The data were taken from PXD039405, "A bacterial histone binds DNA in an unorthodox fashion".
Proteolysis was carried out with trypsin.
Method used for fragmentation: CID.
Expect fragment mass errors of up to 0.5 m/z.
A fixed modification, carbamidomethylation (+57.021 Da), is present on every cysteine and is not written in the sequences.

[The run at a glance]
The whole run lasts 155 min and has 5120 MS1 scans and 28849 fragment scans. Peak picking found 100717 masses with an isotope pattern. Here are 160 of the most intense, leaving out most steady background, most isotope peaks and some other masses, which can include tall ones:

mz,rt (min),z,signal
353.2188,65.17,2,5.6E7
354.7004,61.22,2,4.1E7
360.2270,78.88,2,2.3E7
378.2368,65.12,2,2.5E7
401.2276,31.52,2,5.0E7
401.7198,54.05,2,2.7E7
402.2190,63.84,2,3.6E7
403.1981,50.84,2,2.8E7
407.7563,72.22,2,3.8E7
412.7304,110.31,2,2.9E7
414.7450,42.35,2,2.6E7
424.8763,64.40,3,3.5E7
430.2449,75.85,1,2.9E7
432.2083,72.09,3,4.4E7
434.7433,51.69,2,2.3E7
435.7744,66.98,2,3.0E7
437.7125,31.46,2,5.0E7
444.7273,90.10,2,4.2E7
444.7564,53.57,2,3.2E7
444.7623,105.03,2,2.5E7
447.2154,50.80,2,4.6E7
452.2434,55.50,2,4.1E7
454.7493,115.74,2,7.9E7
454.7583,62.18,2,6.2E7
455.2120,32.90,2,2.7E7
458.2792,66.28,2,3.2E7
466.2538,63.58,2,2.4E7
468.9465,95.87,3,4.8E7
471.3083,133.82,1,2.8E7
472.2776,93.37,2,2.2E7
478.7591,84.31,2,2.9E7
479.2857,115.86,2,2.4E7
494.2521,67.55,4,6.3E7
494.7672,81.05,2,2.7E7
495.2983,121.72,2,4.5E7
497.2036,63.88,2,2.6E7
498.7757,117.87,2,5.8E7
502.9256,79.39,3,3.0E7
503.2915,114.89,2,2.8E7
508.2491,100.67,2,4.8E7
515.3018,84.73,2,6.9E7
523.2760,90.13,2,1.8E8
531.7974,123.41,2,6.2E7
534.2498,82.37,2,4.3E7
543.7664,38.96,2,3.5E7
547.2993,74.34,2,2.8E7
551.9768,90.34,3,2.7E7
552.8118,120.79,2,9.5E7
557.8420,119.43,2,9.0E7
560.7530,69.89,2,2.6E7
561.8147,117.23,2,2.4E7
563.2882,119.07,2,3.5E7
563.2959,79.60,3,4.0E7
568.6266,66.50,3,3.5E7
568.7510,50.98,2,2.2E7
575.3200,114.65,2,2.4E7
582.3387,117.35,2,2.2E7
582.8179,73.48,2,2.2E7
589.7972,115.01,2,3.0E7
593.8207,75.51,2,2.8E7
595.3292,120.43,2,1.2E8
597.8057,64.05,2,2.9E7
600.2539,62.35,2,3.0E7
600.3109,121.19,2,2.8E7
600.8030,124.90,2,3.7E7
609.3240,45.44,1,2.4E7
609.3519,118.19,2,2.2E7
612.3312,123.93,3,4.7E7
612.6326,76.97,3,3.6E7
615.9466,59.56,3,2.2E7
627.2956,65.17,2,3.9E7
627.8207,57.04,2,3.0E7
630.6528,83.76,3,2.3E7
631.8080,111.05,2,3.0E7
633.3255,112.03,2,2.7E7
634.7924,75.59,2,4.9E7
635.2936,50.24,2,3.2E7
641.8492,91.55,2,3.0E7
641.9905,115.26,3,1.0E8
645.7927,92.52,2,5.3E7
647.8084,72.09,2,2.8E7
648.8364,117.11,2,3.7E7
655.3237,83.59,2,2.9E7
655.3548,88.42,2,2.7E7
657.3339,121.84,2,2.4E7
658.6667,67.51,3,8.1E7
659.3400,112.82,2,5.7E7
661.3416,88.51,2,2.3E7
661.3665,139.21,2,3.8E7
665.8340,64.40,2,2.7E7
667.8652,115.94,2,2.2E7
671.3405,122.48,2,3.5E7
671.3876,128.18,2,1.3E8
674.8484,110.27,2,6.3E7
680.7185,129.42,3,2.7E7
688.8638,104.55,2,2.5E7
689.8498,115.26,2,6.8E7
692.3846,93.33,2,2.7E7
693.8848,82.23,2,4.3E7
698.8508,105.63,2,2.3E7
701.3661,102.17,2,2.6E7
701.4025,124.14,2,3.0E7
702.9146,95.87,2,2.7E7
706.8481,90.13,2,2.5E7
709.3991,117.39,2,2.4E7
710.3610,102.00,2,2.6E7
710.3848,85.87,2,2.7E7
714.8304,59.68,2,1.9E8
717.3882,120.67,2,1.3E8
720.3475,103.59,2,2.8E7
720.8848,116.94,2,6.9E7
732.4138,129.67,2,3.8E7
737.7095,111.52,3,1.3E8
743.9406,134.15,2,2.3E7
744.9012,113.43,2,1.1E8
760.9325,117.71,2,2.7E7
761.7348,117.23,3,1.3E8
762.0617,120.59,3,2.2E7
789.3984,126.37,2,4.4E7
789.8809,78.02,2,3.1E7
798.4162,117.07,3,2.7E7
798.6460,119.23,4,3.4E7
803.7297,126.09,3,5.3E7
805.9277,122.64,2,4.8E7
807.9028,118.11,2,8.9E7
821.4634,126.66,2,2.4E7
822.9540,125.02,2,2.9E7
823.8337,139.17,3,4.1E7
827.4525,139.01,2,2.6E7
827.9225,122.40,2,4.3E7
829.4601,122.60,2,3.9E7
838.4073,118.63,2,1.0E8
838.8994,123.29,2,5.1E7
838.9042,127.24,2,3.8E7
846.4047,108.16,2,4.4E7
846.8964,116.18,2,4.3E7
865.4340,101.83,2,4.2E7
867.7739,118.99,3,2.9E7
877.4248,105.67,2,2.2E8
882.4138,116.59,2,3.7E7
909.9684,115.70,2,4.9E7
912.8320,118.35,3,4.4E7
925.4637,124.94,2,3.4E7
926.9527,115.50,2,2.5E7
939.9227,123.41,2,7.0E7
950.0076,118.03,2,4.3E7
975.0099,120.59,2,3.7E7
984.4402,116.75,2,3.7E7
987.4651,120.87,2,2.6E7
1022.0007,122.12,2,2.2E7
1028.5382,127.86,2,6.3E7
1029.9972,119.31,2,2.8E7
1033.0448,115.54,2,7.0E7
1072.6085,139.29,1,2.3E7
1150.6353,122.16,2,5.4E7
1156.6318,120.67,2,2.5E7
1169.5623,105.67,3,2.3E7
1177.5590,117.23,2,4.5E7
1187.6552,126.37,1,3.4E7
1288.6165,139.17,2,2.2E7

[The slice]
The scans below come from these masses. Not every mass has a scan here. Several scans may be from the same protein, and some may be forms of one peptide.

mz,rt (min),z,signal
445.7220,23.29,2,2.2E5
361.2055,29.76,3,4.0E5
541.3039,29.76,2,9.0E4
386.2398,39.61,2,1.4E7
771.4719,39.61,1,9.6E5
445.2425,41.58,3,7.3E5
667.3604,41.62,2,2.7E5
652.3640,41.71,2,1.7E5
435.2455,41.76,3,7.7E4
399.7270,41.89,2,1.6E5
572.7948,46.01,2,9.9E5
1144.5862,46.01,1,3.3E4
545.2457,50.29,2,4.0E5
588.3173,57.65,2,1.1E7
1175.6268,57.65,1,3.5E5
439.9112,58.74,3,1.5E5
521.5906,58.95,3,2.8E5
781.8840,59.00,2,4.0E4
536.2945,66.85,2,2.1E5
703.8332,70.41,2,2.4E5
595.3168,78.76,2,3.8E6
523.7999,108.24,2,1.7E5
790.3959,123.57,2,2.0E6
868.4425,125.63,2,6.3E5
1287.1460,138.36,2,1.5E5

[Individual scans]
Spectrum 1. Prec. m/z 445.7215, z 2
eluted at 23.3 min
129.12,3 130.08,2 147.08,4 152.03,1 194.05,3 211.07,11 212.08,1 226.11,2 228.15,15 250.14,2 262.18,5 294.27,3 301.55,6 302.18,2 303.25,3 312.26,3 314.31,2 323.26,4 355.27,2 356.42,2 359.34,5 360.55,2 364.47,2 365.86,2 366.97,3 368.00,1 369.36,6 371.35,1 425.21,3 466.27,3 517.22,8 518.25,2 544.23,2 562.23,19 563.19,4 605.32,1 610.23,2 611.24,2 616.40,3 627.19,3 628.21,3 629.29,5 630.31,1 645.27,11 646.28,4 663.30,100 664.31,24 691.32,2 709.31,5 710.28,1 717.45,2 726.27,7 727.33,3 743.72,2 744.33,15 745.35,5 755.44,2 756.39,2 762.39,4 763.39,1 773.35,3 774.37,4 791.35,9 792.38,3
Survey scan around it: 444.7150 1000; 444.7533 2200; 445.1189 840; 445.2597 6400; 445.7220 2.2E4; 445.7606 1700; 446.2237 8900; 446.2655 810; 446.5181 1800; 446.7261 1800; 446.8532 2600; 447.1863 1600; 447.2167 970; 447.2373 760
ID: VQTHYDK [near certain, 99%]
From: Large ribosomal subunit protein uL24 (rplX, Q6MPB7)
Assignments:
y1-H2O	129.12
y1	147.08
b2-NH3	211.07
b2	228.15
y2	262.18
b3-NH3	312.26
y3	425.21
b4	466.27
y4	562.23
y4 M+1	563.19
b5-H2O	611.24
b5	629.29
b5 M+1	630.31
y5-H2O	645.27
y5	663.30
y5 M+1	664.31
b6-H2O	726.27
b6	744.33
b6 M+1	745.35
y6-H2O	773.35
y6-NH3	774.37
y6	791.35
y6 M+1	792.38

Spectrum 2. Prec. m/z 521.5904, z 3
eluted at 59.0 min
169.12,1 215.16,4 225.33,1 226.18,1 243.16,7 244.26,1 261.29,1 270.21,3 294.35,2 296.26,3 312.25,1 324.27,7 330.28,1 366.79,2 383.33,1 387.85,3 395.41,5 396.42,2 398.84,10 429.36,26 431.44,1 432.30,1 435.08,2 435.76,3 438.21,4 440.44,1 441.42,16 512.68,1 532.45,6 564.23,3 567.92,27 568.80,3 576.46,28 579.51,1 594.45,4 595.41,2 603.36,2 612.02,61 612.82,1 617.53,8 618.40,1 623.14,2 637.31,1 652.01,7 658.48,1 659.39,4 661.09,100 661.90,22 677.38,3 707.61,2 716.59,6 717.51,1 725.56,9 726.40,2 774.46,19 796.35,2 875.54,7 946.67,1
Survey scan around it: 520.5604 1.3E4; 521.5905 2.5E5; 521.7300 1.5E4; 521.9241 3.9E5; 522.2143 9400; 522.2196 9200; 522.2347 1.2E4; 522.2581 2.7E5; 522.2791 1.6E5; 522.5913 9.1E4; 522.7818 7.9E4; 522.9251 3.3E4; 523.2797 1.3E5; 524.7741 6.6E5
ID: LESVAAMSQDEARR [near certain, 99%]
From: Ribonuclease Y 1 (rny1, Q6MNQ3)
Assignments:
b2	243.16
y6++	387.85
b8++	395.41
b4	429.36
y9++	532.45
y10++	567.92
y12-H2O++	652.01
y12++	661.09
y13++	725.56
y6	774.46

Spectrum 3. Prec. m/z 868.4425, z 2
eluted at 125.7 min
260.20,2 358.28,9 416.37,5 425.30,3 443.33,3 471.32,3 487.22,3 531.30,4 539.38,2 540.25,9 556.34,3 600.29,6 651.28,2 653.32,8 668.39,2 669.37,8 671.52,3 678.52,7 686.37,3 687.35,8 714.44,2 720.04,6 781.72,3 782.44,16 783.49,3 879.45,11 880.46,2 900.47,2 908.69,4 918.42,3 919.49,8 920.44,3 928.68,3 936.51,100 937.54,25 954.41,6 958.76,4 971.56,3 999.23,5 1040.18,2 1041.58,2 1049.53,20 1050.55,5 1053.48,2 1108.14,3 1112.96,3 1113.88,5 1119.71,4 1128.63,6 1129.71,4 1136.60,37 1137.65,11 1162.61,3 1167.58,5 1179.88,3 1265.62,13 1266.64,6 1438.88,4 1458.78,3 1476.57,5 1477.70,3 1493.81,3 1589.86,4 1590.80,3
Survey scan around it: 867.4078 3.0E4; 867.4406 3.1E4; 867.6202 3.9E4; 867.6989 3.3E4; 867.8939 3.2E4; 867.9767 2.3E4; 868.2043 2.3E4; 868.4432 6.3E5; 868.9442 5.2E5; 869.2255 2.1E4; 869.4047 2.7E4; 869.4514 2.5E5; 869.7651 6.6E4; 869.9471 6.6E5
ID: LEDLESIGNSFDGVLK [near certain, 99%]
From: Ribonuclease Y 1 (rny1, Q6MNQ3)
Assignments:
y2	260.20
b3	358.28
y4	416.37
a4	443.33
b4	471.32
y5	531.30
b5	600.29
b6-H2O	669.37
y6	678.52
b6	687.35
b7-H2O	782.44
b7-H2O M+1	783.49
y8	879.45
y8 M+1	880.46
y9-H2O	918.42
y9-NH3	919.49
y9-NH3 M+1	920.44
y9	936.51
y9 M+1	937.54
b9-NH3	954.41
b9	971.56
b10-NH3	1041.58
y10	1049.53
y10 M+1	1050.55
y11	1136.60
y11 M+1	1137.65
y12	1265.62
y12 M+1	1266.64
b14-H2O	1458.78
y14	1493.81
b15	1589.86
b15 M+1	1590.80

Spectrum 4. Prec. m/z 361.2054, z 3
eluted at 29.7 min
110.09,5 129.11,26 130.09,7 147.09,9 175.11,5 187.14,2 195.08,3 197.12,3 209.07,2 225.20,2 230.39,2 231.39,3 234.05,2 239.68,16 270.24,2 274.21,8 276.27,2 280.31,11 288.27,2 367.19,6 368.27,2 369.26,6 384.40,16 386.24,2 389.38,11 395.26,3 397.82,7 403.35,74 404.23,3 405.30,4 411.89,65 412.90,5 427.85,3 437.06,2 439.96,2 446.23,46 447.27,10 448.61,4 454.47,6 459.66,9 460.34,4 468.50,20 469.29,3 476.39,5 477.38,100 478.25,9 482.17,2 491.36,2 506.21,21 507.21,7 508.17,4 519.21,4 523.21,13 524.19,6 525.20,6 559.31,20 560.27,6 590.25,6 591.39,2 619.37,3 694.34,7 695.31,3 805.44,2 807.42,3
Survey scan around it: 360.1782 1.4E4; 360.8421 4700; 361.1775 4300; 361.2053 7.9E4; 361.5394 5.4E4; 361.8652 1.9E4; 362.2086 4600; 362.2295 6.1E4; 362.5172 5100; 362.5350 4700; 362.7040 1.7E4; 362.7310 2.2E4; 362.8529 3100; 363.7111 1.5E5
ID: KGEAHIGELK [near certain, 99%]
From: Ribonuclease Y 1 (rny1, Q6MNQ3)
Assignments:
Imm-H	110.09
y1-H2O	129.11
y1	147.09
y5++	280.31
y7++	384.40
b4	386.24
y3	389.38
b8++	411.89
y4	446.23
y4 M+1	447.27
b9-H2O++ or b9-NH3++	459.66
b9++ or y9-H2O++	468.50
y9++	477.38
b5-NH3	506.21
b5-NH3 M+1	507.21
b5	523.21
b5 M+1	524.19
y5	559.31
y5 M+1	560.27

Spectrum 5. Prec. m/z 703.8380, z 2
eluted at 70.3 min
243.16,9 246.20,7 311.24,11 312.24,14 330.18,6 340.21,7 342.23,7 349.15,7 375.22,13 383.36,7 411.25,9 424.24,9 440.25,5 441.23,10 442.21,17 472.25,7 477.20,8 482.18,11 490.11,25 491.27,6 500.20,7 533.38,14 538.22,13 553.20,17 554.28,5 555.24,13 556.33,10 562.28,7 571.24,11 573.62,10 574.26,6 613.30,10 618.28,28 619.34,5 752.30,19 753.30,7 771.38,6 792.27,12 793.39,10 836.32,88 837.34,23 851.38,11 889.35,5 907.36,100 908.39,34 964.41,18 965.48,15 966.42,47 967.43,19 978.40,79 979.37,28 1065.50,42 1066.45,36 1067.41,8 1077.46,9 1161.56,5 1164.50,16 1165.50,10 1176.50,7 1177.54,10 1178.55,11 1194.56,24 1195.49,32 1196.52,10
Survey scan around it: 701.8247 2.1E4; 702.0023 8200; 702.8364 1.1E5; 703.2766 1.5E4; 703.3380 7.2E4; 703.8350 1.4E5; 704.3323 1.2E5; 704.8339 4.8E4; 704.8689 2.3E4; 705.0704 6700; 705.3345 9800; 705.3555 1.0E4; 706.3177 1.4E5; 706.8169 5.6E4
ID: LESVAAMSQDEAR [near certain, 99%]
From: Ribonuclease Y 1 (rny1, Q6MNQ3)
Assignments:
b2	243.16
y2	246.20
b3	330.18
y3	375.22
b4-H2O	411.25
b5-H2O	482.18
y4	490.11
y4 M+1	491.27
b5	500.20
b6-H2O	553.20
b6	571.24
y5	618.28
y5 M+1	619.34
b8-H2O	771.38
y7	836.32
y7 M+1	837.34
y8-H2O	889.35
y8	907.36
y8 M+1	908.39
y9	978.40
y9 M+1	979.37
y10	1077.46
b11	1161.56
y11	1164.50
y11 M+1	1165.50

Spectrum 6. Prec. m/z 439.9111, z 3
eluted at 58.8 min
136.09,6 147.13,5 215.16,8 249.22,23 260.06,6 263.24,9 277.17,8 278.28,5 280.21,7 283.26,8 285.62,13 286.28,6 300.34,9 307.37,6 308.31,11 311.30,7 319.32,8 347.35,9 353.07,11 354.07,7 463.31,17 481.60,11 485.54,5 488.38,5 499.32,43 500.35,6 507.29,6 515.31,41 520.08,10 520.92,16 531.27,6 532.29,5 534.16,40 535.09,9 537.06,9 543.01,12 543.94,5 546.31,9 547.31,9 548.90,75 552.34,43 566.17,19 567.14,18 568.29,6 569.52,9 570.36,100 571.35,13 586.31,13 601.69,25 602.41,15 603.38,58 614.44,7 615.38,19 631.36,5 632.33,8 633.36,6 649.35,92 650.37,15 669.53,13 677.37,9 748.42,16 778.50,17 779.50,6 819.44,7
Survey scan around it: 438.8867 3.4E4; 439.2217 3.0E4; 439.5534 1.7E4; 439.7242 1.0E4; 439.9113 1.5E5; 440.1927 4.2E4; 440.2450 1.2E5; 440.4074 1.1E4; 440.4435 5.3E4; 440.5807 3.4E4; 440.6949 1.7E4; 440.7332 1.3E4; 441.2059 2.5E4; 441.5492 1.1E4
ID: KGTVIAVDANAMK [near certain, 99%]
From: Large ribosomal subunit protein uL24 (rplX, Q6MPB7)
Assignments:
y1	147.13
b6++	285.62
y4	463.31
b10++	485.54
b5	499.32
b5 M+1	500.35
y10-H2O++	507.29
b11++	520.92
y5	534.16
y5 M+1	535.09
b6	570.36
b6 M+1	571.35
b12++ or y12-H2O++	586.31
y6-H2O	631.36
y6-NH3	632.33
y6	649.35
y6 M+1	650.37
b7	669.53
y7	748.42
y8	819.44

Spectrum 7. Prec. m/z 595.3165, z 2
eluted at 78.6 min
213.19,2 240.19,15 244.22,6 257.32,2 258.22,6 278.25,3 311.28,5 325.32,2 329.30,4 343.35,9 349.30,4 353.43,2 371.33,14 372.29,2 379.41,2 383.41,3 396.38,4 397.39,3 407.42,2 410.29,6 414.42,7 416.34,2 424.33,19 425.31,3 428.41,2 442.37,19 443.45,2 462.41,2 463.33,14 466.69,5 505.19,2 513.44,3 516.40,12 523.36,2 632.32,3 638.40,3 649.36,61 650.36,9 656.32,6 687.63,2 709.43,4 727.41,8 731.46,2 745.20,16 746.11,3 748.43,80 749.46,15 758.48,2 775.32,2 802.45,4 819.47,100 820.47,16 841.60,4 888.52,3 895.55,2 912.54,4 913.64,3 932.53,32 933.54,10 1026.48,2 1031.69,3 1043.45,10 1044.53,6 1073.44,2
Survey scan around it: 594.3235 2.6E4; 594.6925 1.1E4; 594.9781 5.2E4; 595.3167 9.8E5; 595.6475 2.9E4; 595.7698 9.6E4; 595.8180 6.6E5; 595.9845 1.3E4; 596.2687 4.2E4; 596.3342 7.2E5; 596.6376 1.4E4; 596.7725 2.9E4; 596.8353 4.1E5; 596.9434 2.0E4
Relative to scan 6, this peptide measures about 128.09 Da lighter. The peaks in common include that scan's y4, y6, y7 and y8. Shifted by that mass: scan 6's b5 to 371.33 (b4 here), b6 to 442.37 (b5 here).
ID: GTVIAVDANAMK [near certain, 99%]
From: Large ribosomal subunit protein uL24 (rplX, Q6MPB7)
Assignments:
b3-H2O	240.19
b3	258.22
y2	278.25
y6++	325.32
a4	343.35
y3	349.30
b4	371.33
b4 M+1	372.29
y8++	410.29
a5	414.42
b5-H2O	424.33
b5	442.37
b5 M+1	443.45
y4	463.33
a6	513.44
y10++ or y5-H2O	516.40
b6-H2O	523.36
y6-NH3	632.32
b7-H2O	638.40
y6	649.36
y6 M+1	650.36
b7	656.32
b8-H2O	709.43
b8	727.41
y7-NH3	731.46
y7	748.43
y7 M+1	749.46
y8-NH3	802.45
y8	819.47
y8 M+1	820.47
b9	841.60
b10-NH3	895.55
b10	912.54
b10 M+1	913.64
y9	932.53
y9 M+1	933.54
b11-NH3	1026.48
y10	1031.69
b11	1043.45
b11 M+1	1044.53

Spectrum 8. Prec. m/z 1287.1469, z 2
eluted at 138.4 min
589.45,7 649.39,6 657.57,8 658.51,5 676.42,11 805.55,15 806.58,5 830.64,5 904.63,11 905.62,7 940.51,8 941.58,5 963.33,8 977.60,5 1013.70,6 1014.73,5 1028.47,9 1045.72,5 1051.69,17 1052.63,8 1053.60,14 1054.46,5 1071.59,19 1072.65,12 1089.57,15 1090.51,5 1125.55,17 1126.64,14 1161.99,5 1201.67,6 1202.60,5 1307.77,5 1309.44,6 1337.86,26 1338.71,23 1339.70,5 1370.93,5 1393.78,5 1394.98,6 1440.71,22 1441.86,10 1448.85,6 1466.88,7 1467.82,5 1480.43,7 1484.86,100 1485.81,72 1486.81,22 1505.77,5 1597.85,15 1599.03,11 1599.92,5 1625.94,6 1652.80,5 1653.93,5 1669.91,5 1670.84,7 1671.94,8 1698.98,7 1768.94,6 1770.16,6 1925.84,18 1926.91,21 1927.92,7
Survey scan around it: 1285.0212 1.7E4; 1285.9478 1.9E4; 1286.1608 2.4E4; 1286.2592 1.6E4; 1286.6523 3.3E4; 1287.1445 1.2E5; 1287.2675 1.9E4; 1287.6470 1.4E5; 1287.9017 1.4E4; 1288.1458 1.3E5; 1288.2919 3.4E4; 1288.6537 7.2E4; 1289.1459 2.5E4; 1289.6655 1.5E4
ID: EIYENPETIFASQFVESTSLLR [near certain, 99%]
From: Spermidine/putrescine transport ATP-binding protein potA (Bd1419, Q6MN44)
Assignments:
y5	589.45
b5	649.39
y6	676.42
y7	805.55
y7 M+1	806.58
y8	904.63
y8 M+1	905.62
y17++	963.33
y9	1051.69
y9 M+1	1052.63
b9-H2O	1071.59
b9	1089.57
b9 M+1	1090.51
b11	1307.77
y12	1337.86
y12 M+1	1338.71
y13-H2O	1466.88
y13	1484.86
y13 M+1	1485.81
b13-NH3	1505.77
y14	1597.85
y14 M+1	1599.03
b14-NH3	1652.80
b14-NH3 M+1	1653.93
b14	1669.91
y15	1698.98
b15	1768.94

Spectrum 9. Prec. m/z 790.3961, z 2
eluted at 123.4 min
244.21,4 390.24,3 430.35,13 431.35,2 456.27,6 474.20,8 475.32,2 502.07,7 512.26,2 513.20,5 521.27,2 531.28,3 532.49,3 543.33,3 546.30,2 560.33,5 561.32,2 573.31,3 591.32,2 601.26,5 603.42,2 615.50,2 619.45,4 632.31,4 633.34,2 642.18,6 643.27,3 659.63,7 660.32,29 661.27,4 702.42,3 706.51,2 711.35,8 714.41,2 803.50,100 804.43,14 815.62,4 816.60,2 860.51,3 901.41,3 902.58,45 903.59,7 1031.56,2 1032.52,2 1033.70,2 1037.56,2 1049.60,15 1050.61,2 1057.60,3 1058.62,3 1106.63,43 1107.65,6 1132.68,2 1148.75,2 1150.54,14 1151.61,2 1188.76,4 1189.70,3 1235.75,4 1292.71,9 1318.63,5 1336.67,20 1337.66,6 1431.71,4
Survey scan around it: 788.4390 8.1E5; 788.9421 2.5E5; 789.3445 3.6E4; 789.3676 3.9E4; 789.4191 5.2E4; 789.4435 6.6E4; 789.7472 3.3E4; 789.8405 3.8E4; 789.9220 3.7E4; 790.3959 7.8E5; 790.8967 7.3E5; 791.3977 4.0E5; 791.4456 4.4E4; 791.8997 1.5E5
ID: unknown

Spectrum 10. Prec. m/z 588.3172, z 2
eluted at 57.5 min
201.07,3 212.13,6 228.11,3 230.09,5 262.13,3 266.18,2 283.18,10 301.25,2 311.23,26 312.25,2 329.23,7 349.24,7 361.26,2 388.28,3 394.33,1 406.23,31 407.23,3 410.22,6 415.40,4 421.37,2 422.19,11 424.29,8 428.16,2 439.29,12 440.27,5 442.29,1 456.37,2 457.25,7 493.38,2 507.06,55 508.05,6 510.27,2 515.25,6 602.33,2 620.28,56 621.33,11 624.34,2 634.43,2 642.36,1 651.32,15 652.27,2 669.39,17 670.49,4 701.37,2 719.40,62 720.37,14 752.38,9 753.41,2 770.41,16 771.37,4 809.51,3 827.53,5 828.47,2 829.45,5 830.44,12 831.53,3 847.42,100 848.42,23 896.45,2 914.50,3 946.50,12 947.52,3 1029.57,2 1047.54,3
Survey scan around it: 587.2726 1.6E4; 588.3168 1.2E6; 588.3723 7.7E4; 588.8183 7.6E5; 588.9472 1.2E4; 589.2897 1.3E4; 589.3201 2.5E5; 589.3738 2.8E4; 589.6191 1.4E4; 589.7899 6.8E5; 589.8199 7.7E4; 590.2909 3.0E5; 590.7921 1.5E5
ID: GATVQVITGSDK [near certain, 99%]
From: Large ribosomal subunit protein uL24 (rplX, Q6MPB7)
Assignments:
b3-H2O	212.13
b3	230.09
y2	262.13
a4	301.25
b4-H2O	311.23
b4	329.23
y3	349.24
y4	406.23
y4 M+1	407.23
y8++	424.29
b5-H2O	439.29
b5	457.25
y5	507.06
y5 M+1	508.05
y6-H2O	602.33
y6	620.28
y6 M+1	621.33
b7-H2O	651.32
b7	669.39
b7 M+1	670.49
y7-H2O	701.37
y7	719.40
y7 M+1	720.37
b8-H2O	752.38
b8	770.41
b8 M+1	771.37
b9-H2O	809.51
b9	827.53
b9 M+1	828.47
y8-H2O	829.45
y8-NH3	830.44
y8-NH3 M+1	831.53
y8	847.42
y8 M+1	848.42
b10-H2O	896.45
b10	914.50
y9	946.50
y9 M+1	947.52
y10	1047.54

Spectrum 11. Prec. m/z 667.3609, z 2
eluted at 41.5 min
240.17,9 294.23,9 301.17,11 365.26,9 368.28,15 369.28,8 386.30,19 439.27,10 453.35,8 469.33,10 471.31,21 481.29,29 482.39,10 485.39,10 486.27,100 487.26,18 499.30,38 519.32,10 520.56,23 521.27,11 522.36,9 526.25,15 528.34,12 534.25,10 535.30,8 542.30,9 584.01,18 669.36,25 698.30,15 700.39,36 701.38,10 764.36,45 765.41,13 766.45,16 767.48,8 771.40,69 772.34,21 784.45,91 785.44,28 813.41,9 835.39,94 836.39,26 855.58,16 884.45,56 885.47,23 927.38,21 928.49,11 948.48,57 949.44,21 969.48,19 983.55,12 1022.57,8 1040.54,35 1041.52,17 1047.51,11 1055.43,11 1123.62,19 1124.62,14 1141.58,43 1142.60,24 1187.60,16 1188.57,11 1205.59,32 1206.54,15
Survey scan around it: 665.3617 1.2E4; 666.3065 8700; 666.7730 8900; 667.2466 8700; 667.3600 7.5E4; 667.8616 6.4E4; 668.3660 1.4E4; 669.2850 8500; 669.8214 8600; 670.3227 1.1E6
Against scan 6, this peptide measures about 16.00 Da heavier. Shared peaks include scan 6's b5 and b7. Moved by the same mass: scan 6's y7 to 764.36, y8 to 835.39.
ID: KGTVIAVDANAM[+15.9949]K [near certain, 99%]
From: Large ribosomal subunit protein uL24 (rplX, Q6MPB7)
Assignments:
y2	294.23
y3	365.26
b4-H2O	368.28
b4	386.30
a5	471.31
b5-H2O	481.29
b5-H2O M+1	482.39
b5	499.30
b7	669.36
y7	764.36
y7 M+1	765.41
b8-H2O	766.45
b8-H2O M+1	767.48
b8	784.45
b8 M+1	785.44
y8	835.39
y8 M+1	836.39
b9	855.58
y9	948.48
y9 M+1	949.44
b10	969.48
b11-H2O	1022.57
b11	1040.54
b11 M+1	1041.52
y10	1047.51
b12	1187.60
y12	1205.59
y12 M+1	1206.54

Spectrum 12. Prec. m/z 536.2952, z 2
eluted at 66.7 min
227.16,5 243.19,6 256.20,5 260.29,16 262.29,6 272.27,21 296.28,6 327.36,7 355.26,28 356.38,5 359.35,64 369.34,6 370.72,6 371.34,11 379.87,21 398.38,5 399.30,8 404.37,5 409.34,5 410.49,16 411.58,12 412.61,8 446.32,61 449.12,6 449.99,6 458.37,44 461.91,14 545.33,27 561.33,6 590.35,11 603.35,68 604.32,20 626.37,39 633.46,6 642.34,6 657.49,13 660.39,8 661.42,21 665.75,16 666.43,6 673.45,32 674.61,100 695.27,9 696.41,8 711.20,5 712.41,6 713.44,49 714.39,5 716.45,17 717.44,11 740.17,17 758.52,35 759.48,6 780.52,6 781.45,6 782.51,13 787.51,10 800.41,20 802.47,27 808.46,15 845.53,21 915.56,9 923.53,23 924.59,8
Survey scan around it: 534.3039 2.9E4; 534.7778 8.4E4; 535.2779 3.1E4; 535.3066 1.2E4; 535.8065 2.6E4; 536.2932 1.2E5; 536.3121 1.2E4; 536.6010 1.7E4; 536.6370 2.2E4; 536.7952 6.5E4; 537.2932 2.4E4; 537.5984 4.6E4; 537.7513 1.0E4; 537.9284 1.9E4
ID: GVLEQVSSPR [near certain, 99%]
From: Spermidine/putrescine transport ATP-binding protein potA (Bd1419, Q6MN44)
Assignments:
y2	272.27
y3	359.35
a4	371.34
b4	399.30
y4	446.32
y8++	458.37
y5	545.33
b6	626.37
y6	673.45
b7	713.44
b7 M+1	714.39
b8-H2O	782.51
b8	800.41
y7	802.47
y8	915.56

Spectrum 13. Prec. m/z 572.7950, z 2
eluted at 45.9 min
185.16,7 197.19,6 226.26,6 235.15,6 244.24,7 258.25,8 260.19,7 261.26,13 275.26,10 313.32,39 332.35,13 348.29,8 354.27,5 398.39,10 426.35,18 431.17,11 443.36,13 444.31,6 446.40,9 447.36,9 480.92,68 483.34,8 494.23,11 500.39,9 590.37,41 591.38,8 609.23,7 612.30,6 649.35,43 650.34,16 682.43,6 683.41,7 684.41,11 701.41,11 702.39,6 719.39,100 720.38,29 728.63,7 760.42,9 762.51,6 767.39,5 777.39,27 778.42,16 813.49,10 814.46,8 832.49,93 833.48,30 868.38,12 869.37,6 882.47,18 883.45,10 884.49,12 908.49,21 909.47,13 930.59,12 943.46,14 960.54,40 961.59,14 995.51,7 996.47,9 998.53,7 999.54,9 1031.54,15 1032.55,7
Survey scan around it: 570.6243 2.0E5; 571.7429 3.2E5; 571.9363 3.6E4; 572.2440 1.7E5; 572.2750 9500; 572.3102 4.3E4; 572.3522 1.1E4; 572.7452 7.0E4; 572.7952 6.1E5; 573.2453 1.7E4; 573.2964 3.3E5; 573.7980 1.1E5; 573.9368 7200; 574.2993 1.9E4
ID: IAQIEEEANK [near certain, 99%]
From: Ribonuclease Y 1 (rny1, Q6MNQ3)
Assignments:
b2	185.16
y2-NH3	244.24
y2	261.26
b3	313.32
y3	332.35
a4	398.39
b4	426.35
y4-H2O	443.36
y8++	480.92
y5	590.37
y5 M+1	591.38
b6	684.41
y6-H2O	701.41
y6	719.39
y6 M+1	720.38
b7	813.49
y7	832.49
y7 M+1	833.48
b8	884.49
y8	960.54
y8 M+1	961.59
b9	998.53
y9	1031.54
y9 M+1	1032.55

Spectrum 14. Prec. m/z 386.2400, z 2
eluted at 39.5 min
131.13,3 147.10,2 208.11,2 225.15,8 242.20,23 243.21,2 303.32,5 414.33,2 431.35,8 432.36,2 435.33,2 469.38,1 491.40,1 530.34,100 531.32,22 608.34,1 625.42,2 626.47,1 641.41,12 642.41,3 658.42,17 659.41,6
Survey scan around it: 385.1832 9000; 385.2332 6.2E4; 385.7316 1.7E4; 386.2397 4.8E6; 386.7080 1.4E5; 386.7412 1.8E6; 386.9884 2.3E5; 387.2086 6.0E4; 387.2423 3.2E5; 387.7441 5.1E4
ID: IQVQGVK [near certain, 99%]
From: Large ribosomal subunit protein uL24 (rplX, Q6MPB7)
Assignments:
b2-NH3	225.15
b2	242.20
y3	303.32
y4	431.35
y4 M+1	432.36
y5	530.34
y5 M+1	531.32
b6-NH3	608.34
b6	625.42
b6 M+1	626.47
y6-NH3	641.41
y6-NH3 M+1	642.41
y6	658.42
y6 M+1	659.41

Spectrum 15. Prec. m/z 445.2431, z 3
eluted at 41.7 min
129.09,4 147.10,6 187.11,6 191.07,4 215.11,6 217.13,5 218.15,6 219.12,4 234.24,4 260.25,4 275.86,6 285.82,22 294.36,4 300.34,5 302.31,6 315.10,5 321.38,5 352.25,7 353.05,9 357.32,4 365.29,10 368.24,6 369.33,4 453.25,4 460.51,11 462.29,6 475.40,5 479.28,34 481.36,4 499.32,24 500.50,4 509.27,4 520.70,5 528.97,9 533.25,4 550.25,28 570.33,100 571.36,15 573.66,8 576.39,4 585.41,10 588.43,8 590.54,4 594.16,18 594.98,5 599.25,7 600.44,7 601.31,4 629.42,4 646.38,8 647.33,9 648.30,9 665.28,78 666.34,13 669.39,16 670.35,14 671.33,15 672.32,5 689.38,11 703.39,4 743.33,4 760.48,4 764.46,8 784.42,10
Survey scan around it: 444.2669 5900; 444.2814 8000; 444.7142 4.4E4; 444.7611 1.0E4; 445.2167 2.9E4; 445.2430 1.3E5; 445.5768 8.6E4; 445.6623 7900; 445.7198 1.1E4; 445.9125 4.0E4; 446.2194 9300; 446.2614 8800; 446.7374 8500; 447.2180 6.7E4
The same neutral mass as scan 11, in a different charge state and at about the same time. The peaks in common include that scan's b5, b7, b8, y3 and y7.
ID: KGTVIAVDANAM[+15.9949]K [near certain, 99%]
From: Large ribosomal subunit protein uL24 (rplX, Q6MPB7)
Assignments:
y1-H2O	129.09
y1	147.10
b6++	285.82
y3	365.29
b4-H2O	368.24
y4	479.28
b5	499.32
b5 M+1	500.50
y5-NH3	533.25
y5	550.25
b6	570.33
b6 M+1	571.36
b12-H2O++	585.41
b12++ or y12-H2O++	594.16
y6	665.28
y6 M+1	666.34
b7	669.39
y7	764.46
b8	784.42

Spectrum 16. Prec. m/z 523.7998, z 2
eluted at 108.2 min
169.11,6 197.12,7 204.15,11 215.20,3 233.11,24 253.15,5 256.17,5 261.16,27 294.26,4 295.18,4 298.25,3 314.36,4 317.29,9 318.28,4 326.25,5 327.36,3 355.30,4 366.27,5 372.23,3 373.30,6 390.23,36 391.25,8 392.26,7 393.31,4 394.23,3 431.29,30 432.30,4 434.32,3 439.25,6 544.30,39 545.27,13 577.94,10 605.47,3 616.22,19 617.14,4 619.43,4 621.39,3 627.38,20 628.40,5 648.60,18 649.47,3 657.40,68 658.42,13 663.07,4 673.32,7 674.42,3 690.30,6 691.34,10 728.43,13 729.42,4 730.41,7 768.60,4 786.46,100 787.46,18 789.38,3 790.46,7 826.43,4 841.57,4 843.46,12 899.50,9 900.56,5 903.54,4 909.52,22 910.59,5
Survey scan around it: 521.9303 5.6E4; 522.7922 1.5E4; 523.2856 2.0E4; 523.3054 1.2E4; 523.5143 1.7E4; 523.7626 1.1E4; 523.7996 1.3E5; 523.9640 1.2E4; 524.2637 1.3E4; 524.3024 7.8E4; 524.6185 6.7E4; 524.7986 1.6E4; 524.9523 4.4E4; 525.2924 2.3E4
ID: M[+15.9949]LELLNIGK [near certain, 99%]
From: Spermidine/putrescine transport ATP-binding protein potA (Bd1419, Q6MN44)
Assignments:
y2	204.15
a2	233.11
b2	261.16
y3	317.29
b3-H2O	372.23
b3	390.23
b3 M+1	391.25
y4	431.29
y4 M+1	432.30
y5	544.30
y5 M+1	545.27
b5	616.22
b5 M+1	617.14
y6	657.40
y6 M+1	658.42
b6	730.41
y7	786.46
y7 M+1	787.46
b7-NH3	826.43
b7	843.46
y8	899.50

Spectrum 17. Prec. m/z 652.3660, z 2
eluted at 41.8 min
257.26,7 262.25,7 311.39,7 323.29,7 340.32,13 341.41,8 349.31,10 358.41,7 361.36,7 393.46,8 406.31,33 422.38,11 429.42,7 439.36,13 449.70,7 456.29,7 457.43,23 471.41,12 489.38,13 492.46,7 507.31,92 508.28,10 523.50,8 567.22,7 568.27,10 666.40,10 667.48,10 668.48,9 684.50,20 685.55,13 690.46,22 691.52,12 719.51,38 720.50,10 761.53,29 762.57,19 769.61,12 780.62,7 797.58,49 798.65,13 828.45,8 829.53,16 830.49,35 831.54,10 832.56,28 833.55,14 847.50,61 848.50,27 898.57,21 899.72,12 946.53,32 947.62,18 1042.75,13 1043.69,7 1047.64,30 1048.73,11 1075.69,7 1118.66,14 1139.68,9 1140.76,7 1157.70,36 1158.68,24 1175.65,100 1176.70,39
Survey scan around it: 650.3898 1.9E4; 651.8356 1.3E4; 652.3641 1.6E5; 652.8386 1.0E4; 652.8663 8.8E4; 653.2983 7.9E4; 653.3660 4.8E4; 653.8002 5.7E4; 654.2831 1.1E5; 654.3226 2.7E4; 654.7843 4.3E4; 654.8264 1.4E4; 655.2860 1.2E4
Relative to scan 10, the neutral mass is about 128.10 Da heavier. Shared peaks include that scan's y2, y3, y4, y5, y7, y8, y9 and y10. Shifted by that mass: scan 10's b3 to 358.41 (b4 here), b4 to 457.43 (b5 here), b7 to 797.58 (b8 here), b8 to 898.57 (b9 here), b10 to 1042.75 (b11 here).
ID: KGATVQVITGSDK [near certain, 99%]
From: Large ribosomal subunit protein uL24 (rplX, Q6MPB7)
Assignments:
b3	257.26
y2	262.25
b4-H2O	340.32
y3	349.31
b4	358.41
y4	406.31
a5	429.42
b5-H2O	439.36
b5	457.43
y5-H2O	489.38
y5	507.31
y5 M+1	508.28
b7-H2O	666.40
b7-NH3	667.48
b7	684.50
y7	719.51
y7 M+1	720.50
a8	769.61
b8-NH3	780.62
b8	797.58
b8 M+1	798.65
y8-H2O	829.53
y8-NH3	830.49
y8-NH3 M+1	831.54
y8	847.50
y8 M+1	848.50
b9	898.57
b9 M+1	899.72
y9	946.53
y9 M+1	947.62
b11	1042.75
b11 M+1	1043.69
y10	1047.64
y10 M+1	1048.73
y11	1118.66
b12-H2O	1139.68
b12	1157.70
y12	1175.65
y12 M+1	1176.70

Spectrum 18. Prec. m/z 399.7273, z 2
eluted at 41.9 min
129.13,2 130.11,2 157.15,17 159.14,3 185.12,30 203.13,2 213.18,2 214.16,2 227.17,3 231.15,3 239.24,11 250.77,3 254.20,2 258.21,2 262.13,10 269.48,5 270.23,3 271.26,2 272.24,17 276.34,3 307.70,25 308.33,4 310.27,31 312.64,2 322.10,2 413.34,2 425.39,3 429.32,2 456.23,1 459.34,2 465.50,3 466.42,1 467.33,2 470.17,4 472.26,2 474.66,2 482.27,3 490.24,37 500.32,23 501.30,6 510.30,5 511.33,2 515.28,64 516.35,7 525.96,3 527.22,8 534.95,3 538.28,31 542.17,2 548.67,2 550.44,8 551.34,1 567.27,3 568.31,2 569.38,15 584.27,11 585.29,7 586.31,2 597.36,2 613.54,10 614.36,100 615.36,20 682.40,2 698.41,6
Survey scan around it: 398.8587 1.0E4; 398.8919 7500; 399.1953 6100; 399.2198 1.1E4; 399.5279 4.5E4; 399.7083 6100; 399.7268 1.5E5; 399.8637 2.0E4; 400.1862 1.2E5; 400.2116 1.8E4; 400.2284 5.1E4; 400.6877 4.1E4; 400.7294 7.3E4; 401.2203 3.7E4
ID: ALVNEPR [long shot, 25%]; another sequence or form [likely, 75%]
From: Spermidine/putrescine transport ATP-binding protein potA (Bd1419, Q6MN44), if the peptide is right
Assignments:
a2 or y1-H2O	157.15
b2	185.12
y2-H2O	254.20
y2	272.24
y5++	307.70
b5-NH3	510.30
b5-NH3 M+1	511.33
y4	515.28
y4 M+1	516.35
b5	527.22
y5-NH3	597.36
y5	614.36
y5 M+1	615.36

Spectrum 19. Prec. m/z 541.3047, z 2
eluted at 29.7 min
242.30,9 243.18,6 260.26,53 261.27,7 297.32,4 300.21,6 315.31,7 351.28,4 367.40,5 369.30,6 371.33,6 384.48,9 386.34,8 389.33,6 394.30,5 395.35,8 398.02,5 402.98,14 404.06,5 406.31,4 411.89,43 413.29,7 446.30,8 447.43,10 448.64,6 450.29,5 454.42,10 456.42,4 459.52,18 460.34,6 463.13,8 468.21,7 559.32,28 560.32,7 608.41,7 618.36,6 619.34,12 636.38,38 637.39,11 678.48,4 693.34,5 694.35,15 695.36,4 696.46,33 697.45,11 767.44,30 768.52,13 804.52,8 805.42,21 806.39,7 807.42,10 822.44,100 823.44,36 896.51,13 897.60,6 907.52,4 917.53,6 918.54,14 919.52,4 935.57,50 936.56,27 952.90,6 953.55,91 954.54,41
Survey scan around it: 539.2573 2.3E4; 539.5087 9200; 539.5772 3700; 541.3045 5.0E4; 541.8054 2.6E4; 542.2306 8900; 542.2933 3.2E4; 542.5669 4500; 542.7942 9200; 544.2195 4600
The same neutral mass as scan 4, in a different charge state and at about the same time. The peaks in common include scan 4's b4, b8++, y3, y4, y5 and y7++.
ID: KGEAHIGELK [near certain, 99%]
From: Ribonuclease Y 1 (rny1, Q6MNQ3)
Assignments:
y2-H2O	242.30
y2	260.26
b3-H2O	297.32
b3	315.31
b4-NH3	369.30
y3-H2O	371.33
y7++	384.48
b4	386.34
y3	389.33
b8++	411.89
y4	446.30
y5	559.32
y5 M+1	560.32
a6	608.41
b6-H2O	618.36
b6-NH3	619.34
b6	636.38
b6 M+1	637.39
y6-H2O	678.48
b7	693.34
y6	696.46
y6 M+1	697.45
y7	767.44
y7 M+1	768.52
b8-H2O	804.52
b8-NH3	805.42
b8-NH3 M+1	806.39
b8	822.44
b8 M+1	823.44
y8	896.51
y8 M+1	897.60
a9	907.52
b9-H2O	917.53
b9-NH3	918.54
b9-NH3 M+1	919.52
b9	935.57
b9 M+1	936.56
y9	953.55
y9 M+1	954.54

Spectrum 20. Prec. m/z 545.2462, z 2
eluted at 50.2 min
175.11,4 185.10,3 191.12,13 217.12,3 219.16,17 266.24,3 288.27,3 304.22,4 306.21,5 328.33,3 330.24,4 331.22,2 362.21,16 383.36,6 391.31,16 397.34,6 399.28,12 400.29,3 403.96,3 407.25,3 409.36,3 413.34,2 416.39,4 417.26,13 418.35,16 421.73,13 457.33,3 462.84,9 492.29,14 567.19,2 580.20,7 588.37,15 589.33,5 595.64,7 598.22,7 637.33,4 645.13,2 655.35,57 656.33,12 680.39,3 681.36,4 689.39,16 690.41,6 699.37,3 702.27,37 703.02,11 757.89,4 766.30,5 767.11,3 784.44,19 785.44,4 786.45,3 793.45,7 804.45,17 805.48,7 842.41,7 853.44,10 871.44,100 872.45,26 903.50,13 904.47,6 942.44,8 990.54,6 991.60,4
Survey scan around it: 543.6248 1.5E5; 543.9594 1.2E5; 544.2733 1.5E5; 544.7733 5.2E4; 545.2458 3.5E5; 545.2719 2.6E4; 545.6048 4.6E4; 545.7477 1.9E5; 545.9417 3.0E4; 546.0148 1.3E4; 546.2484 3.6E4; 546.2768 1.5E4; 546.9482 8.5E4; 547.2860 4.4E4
ID: FASEYTSER [near certain, 99%]
From: Ribonuclease Y 1 (rny1, Q6MNQ3)
Assignments:
y1	175.11
a2	191.12
b2	219.16
b3-H2O	288.27
y2	304.22
b3	306.21
y5++	328.33
y3	391.31
a4	407.25
b4-H2O	417.26
y8-H2O++	462.84
y4	492.29
b5-H2O	580.20
b5	598.22
y5-H2O	637.33
y5	655.35
y5 M+1	656.33
b6-H2O	681.36
b6	699.37
y6-H2O	766.30
y6-H2O M+1	767.11
y6	784.44
y6 M+1	785.44
y7-H2O	853.44
y7	871.44
y7 M+1	872.45
y8	942.44

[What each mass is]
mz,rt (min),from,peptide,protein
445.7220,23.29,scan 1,VQTHYDK,rplX
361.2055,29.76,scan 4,KGEAHIGELK,rny1
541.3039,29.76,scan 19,KGEAHIGELK,rny1
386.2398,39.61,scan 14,IQVQGVK,rplX
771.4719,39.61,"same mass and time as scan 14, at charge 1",IQVQGVK,rplX
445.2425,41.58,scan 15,KGTVIAVDANAM[+15.9949]K,rplX
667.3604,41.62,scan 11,KGTVIAVDANAM[+15.9949]K,rplX
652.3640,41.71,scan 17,KGATVQVITGSDK,rplX
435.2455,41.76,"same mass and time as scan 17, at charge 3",KGATVQVITGSDK,rplX
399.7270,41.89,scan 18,ALVNEPR (only a guess),"Spermidine/putrescine transport ATP-binding protein potA (Q6MN44), if the peptide is right"
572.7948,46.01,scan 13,IAQIEEEANK,rny1
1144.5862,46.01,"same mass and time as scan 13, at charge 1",IAQIEEEANK,rny1
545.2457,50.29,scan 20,FASEYTSER,rny1
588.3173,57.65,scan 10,GATVQVITGSDK,rplX
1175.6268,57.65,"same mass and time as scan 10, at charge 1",GATVQVITGSDK,rplX
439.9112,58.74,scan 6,KGTVIAVDANAMK,rplX
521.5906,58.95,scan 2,LESVAAMSQDEARR,rny1
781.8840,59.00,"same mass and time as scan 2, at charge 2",LESVAAMSQDEARR,rny1
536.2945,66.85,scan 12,GVLEQVSSPR,Spermidine/putrescine transport ATP-binding protein potA (Q6MN44)
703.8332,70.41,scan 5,LESVAAMSQDEAR,rny1
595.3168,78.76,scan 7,GTVIAVDANAMK,rplX
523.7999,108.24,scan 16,M[+15.9949]LELLNIGK,Spermidine/putrescine transport ATP-binding protein potA (Q6MN44)
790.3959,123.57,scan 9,unknown,-
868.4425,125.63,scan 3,LEDLESIGNSFDGVLK,rny1
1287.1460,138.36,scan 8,EIYENPETIFASQFVESTSLLR,Spermidine/putrescine transport ATP-binding protein potA (Q6MN44)

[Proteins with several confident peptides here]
- Scans 1, 6, 7, 10, 11, 14, 15 and 17: 6 peptides of Large ribosomal subunit protein uL24 (rplX, Q6MPB7). These scans cover residues 7-19 and 22-48 of its 86 residues.
- Scans 2, 3, 4, 5, 13, 19 and 20: 6 peptides of Ribonuclease Y 1 (rny1, Q6MNQ3). These scans cover residues 133-142, 145-158, 176-185, 202-210 and 446-461 of its 521 residues.
- Scans 8, 12 and 16: 3 peptides of Spermidine/putrescine transport ATP-binding protein potA (Bd1419, Q6MN44). These scans cover residues 1-9 and 208-239 of its 292 residues. Scan 18 may belong here too.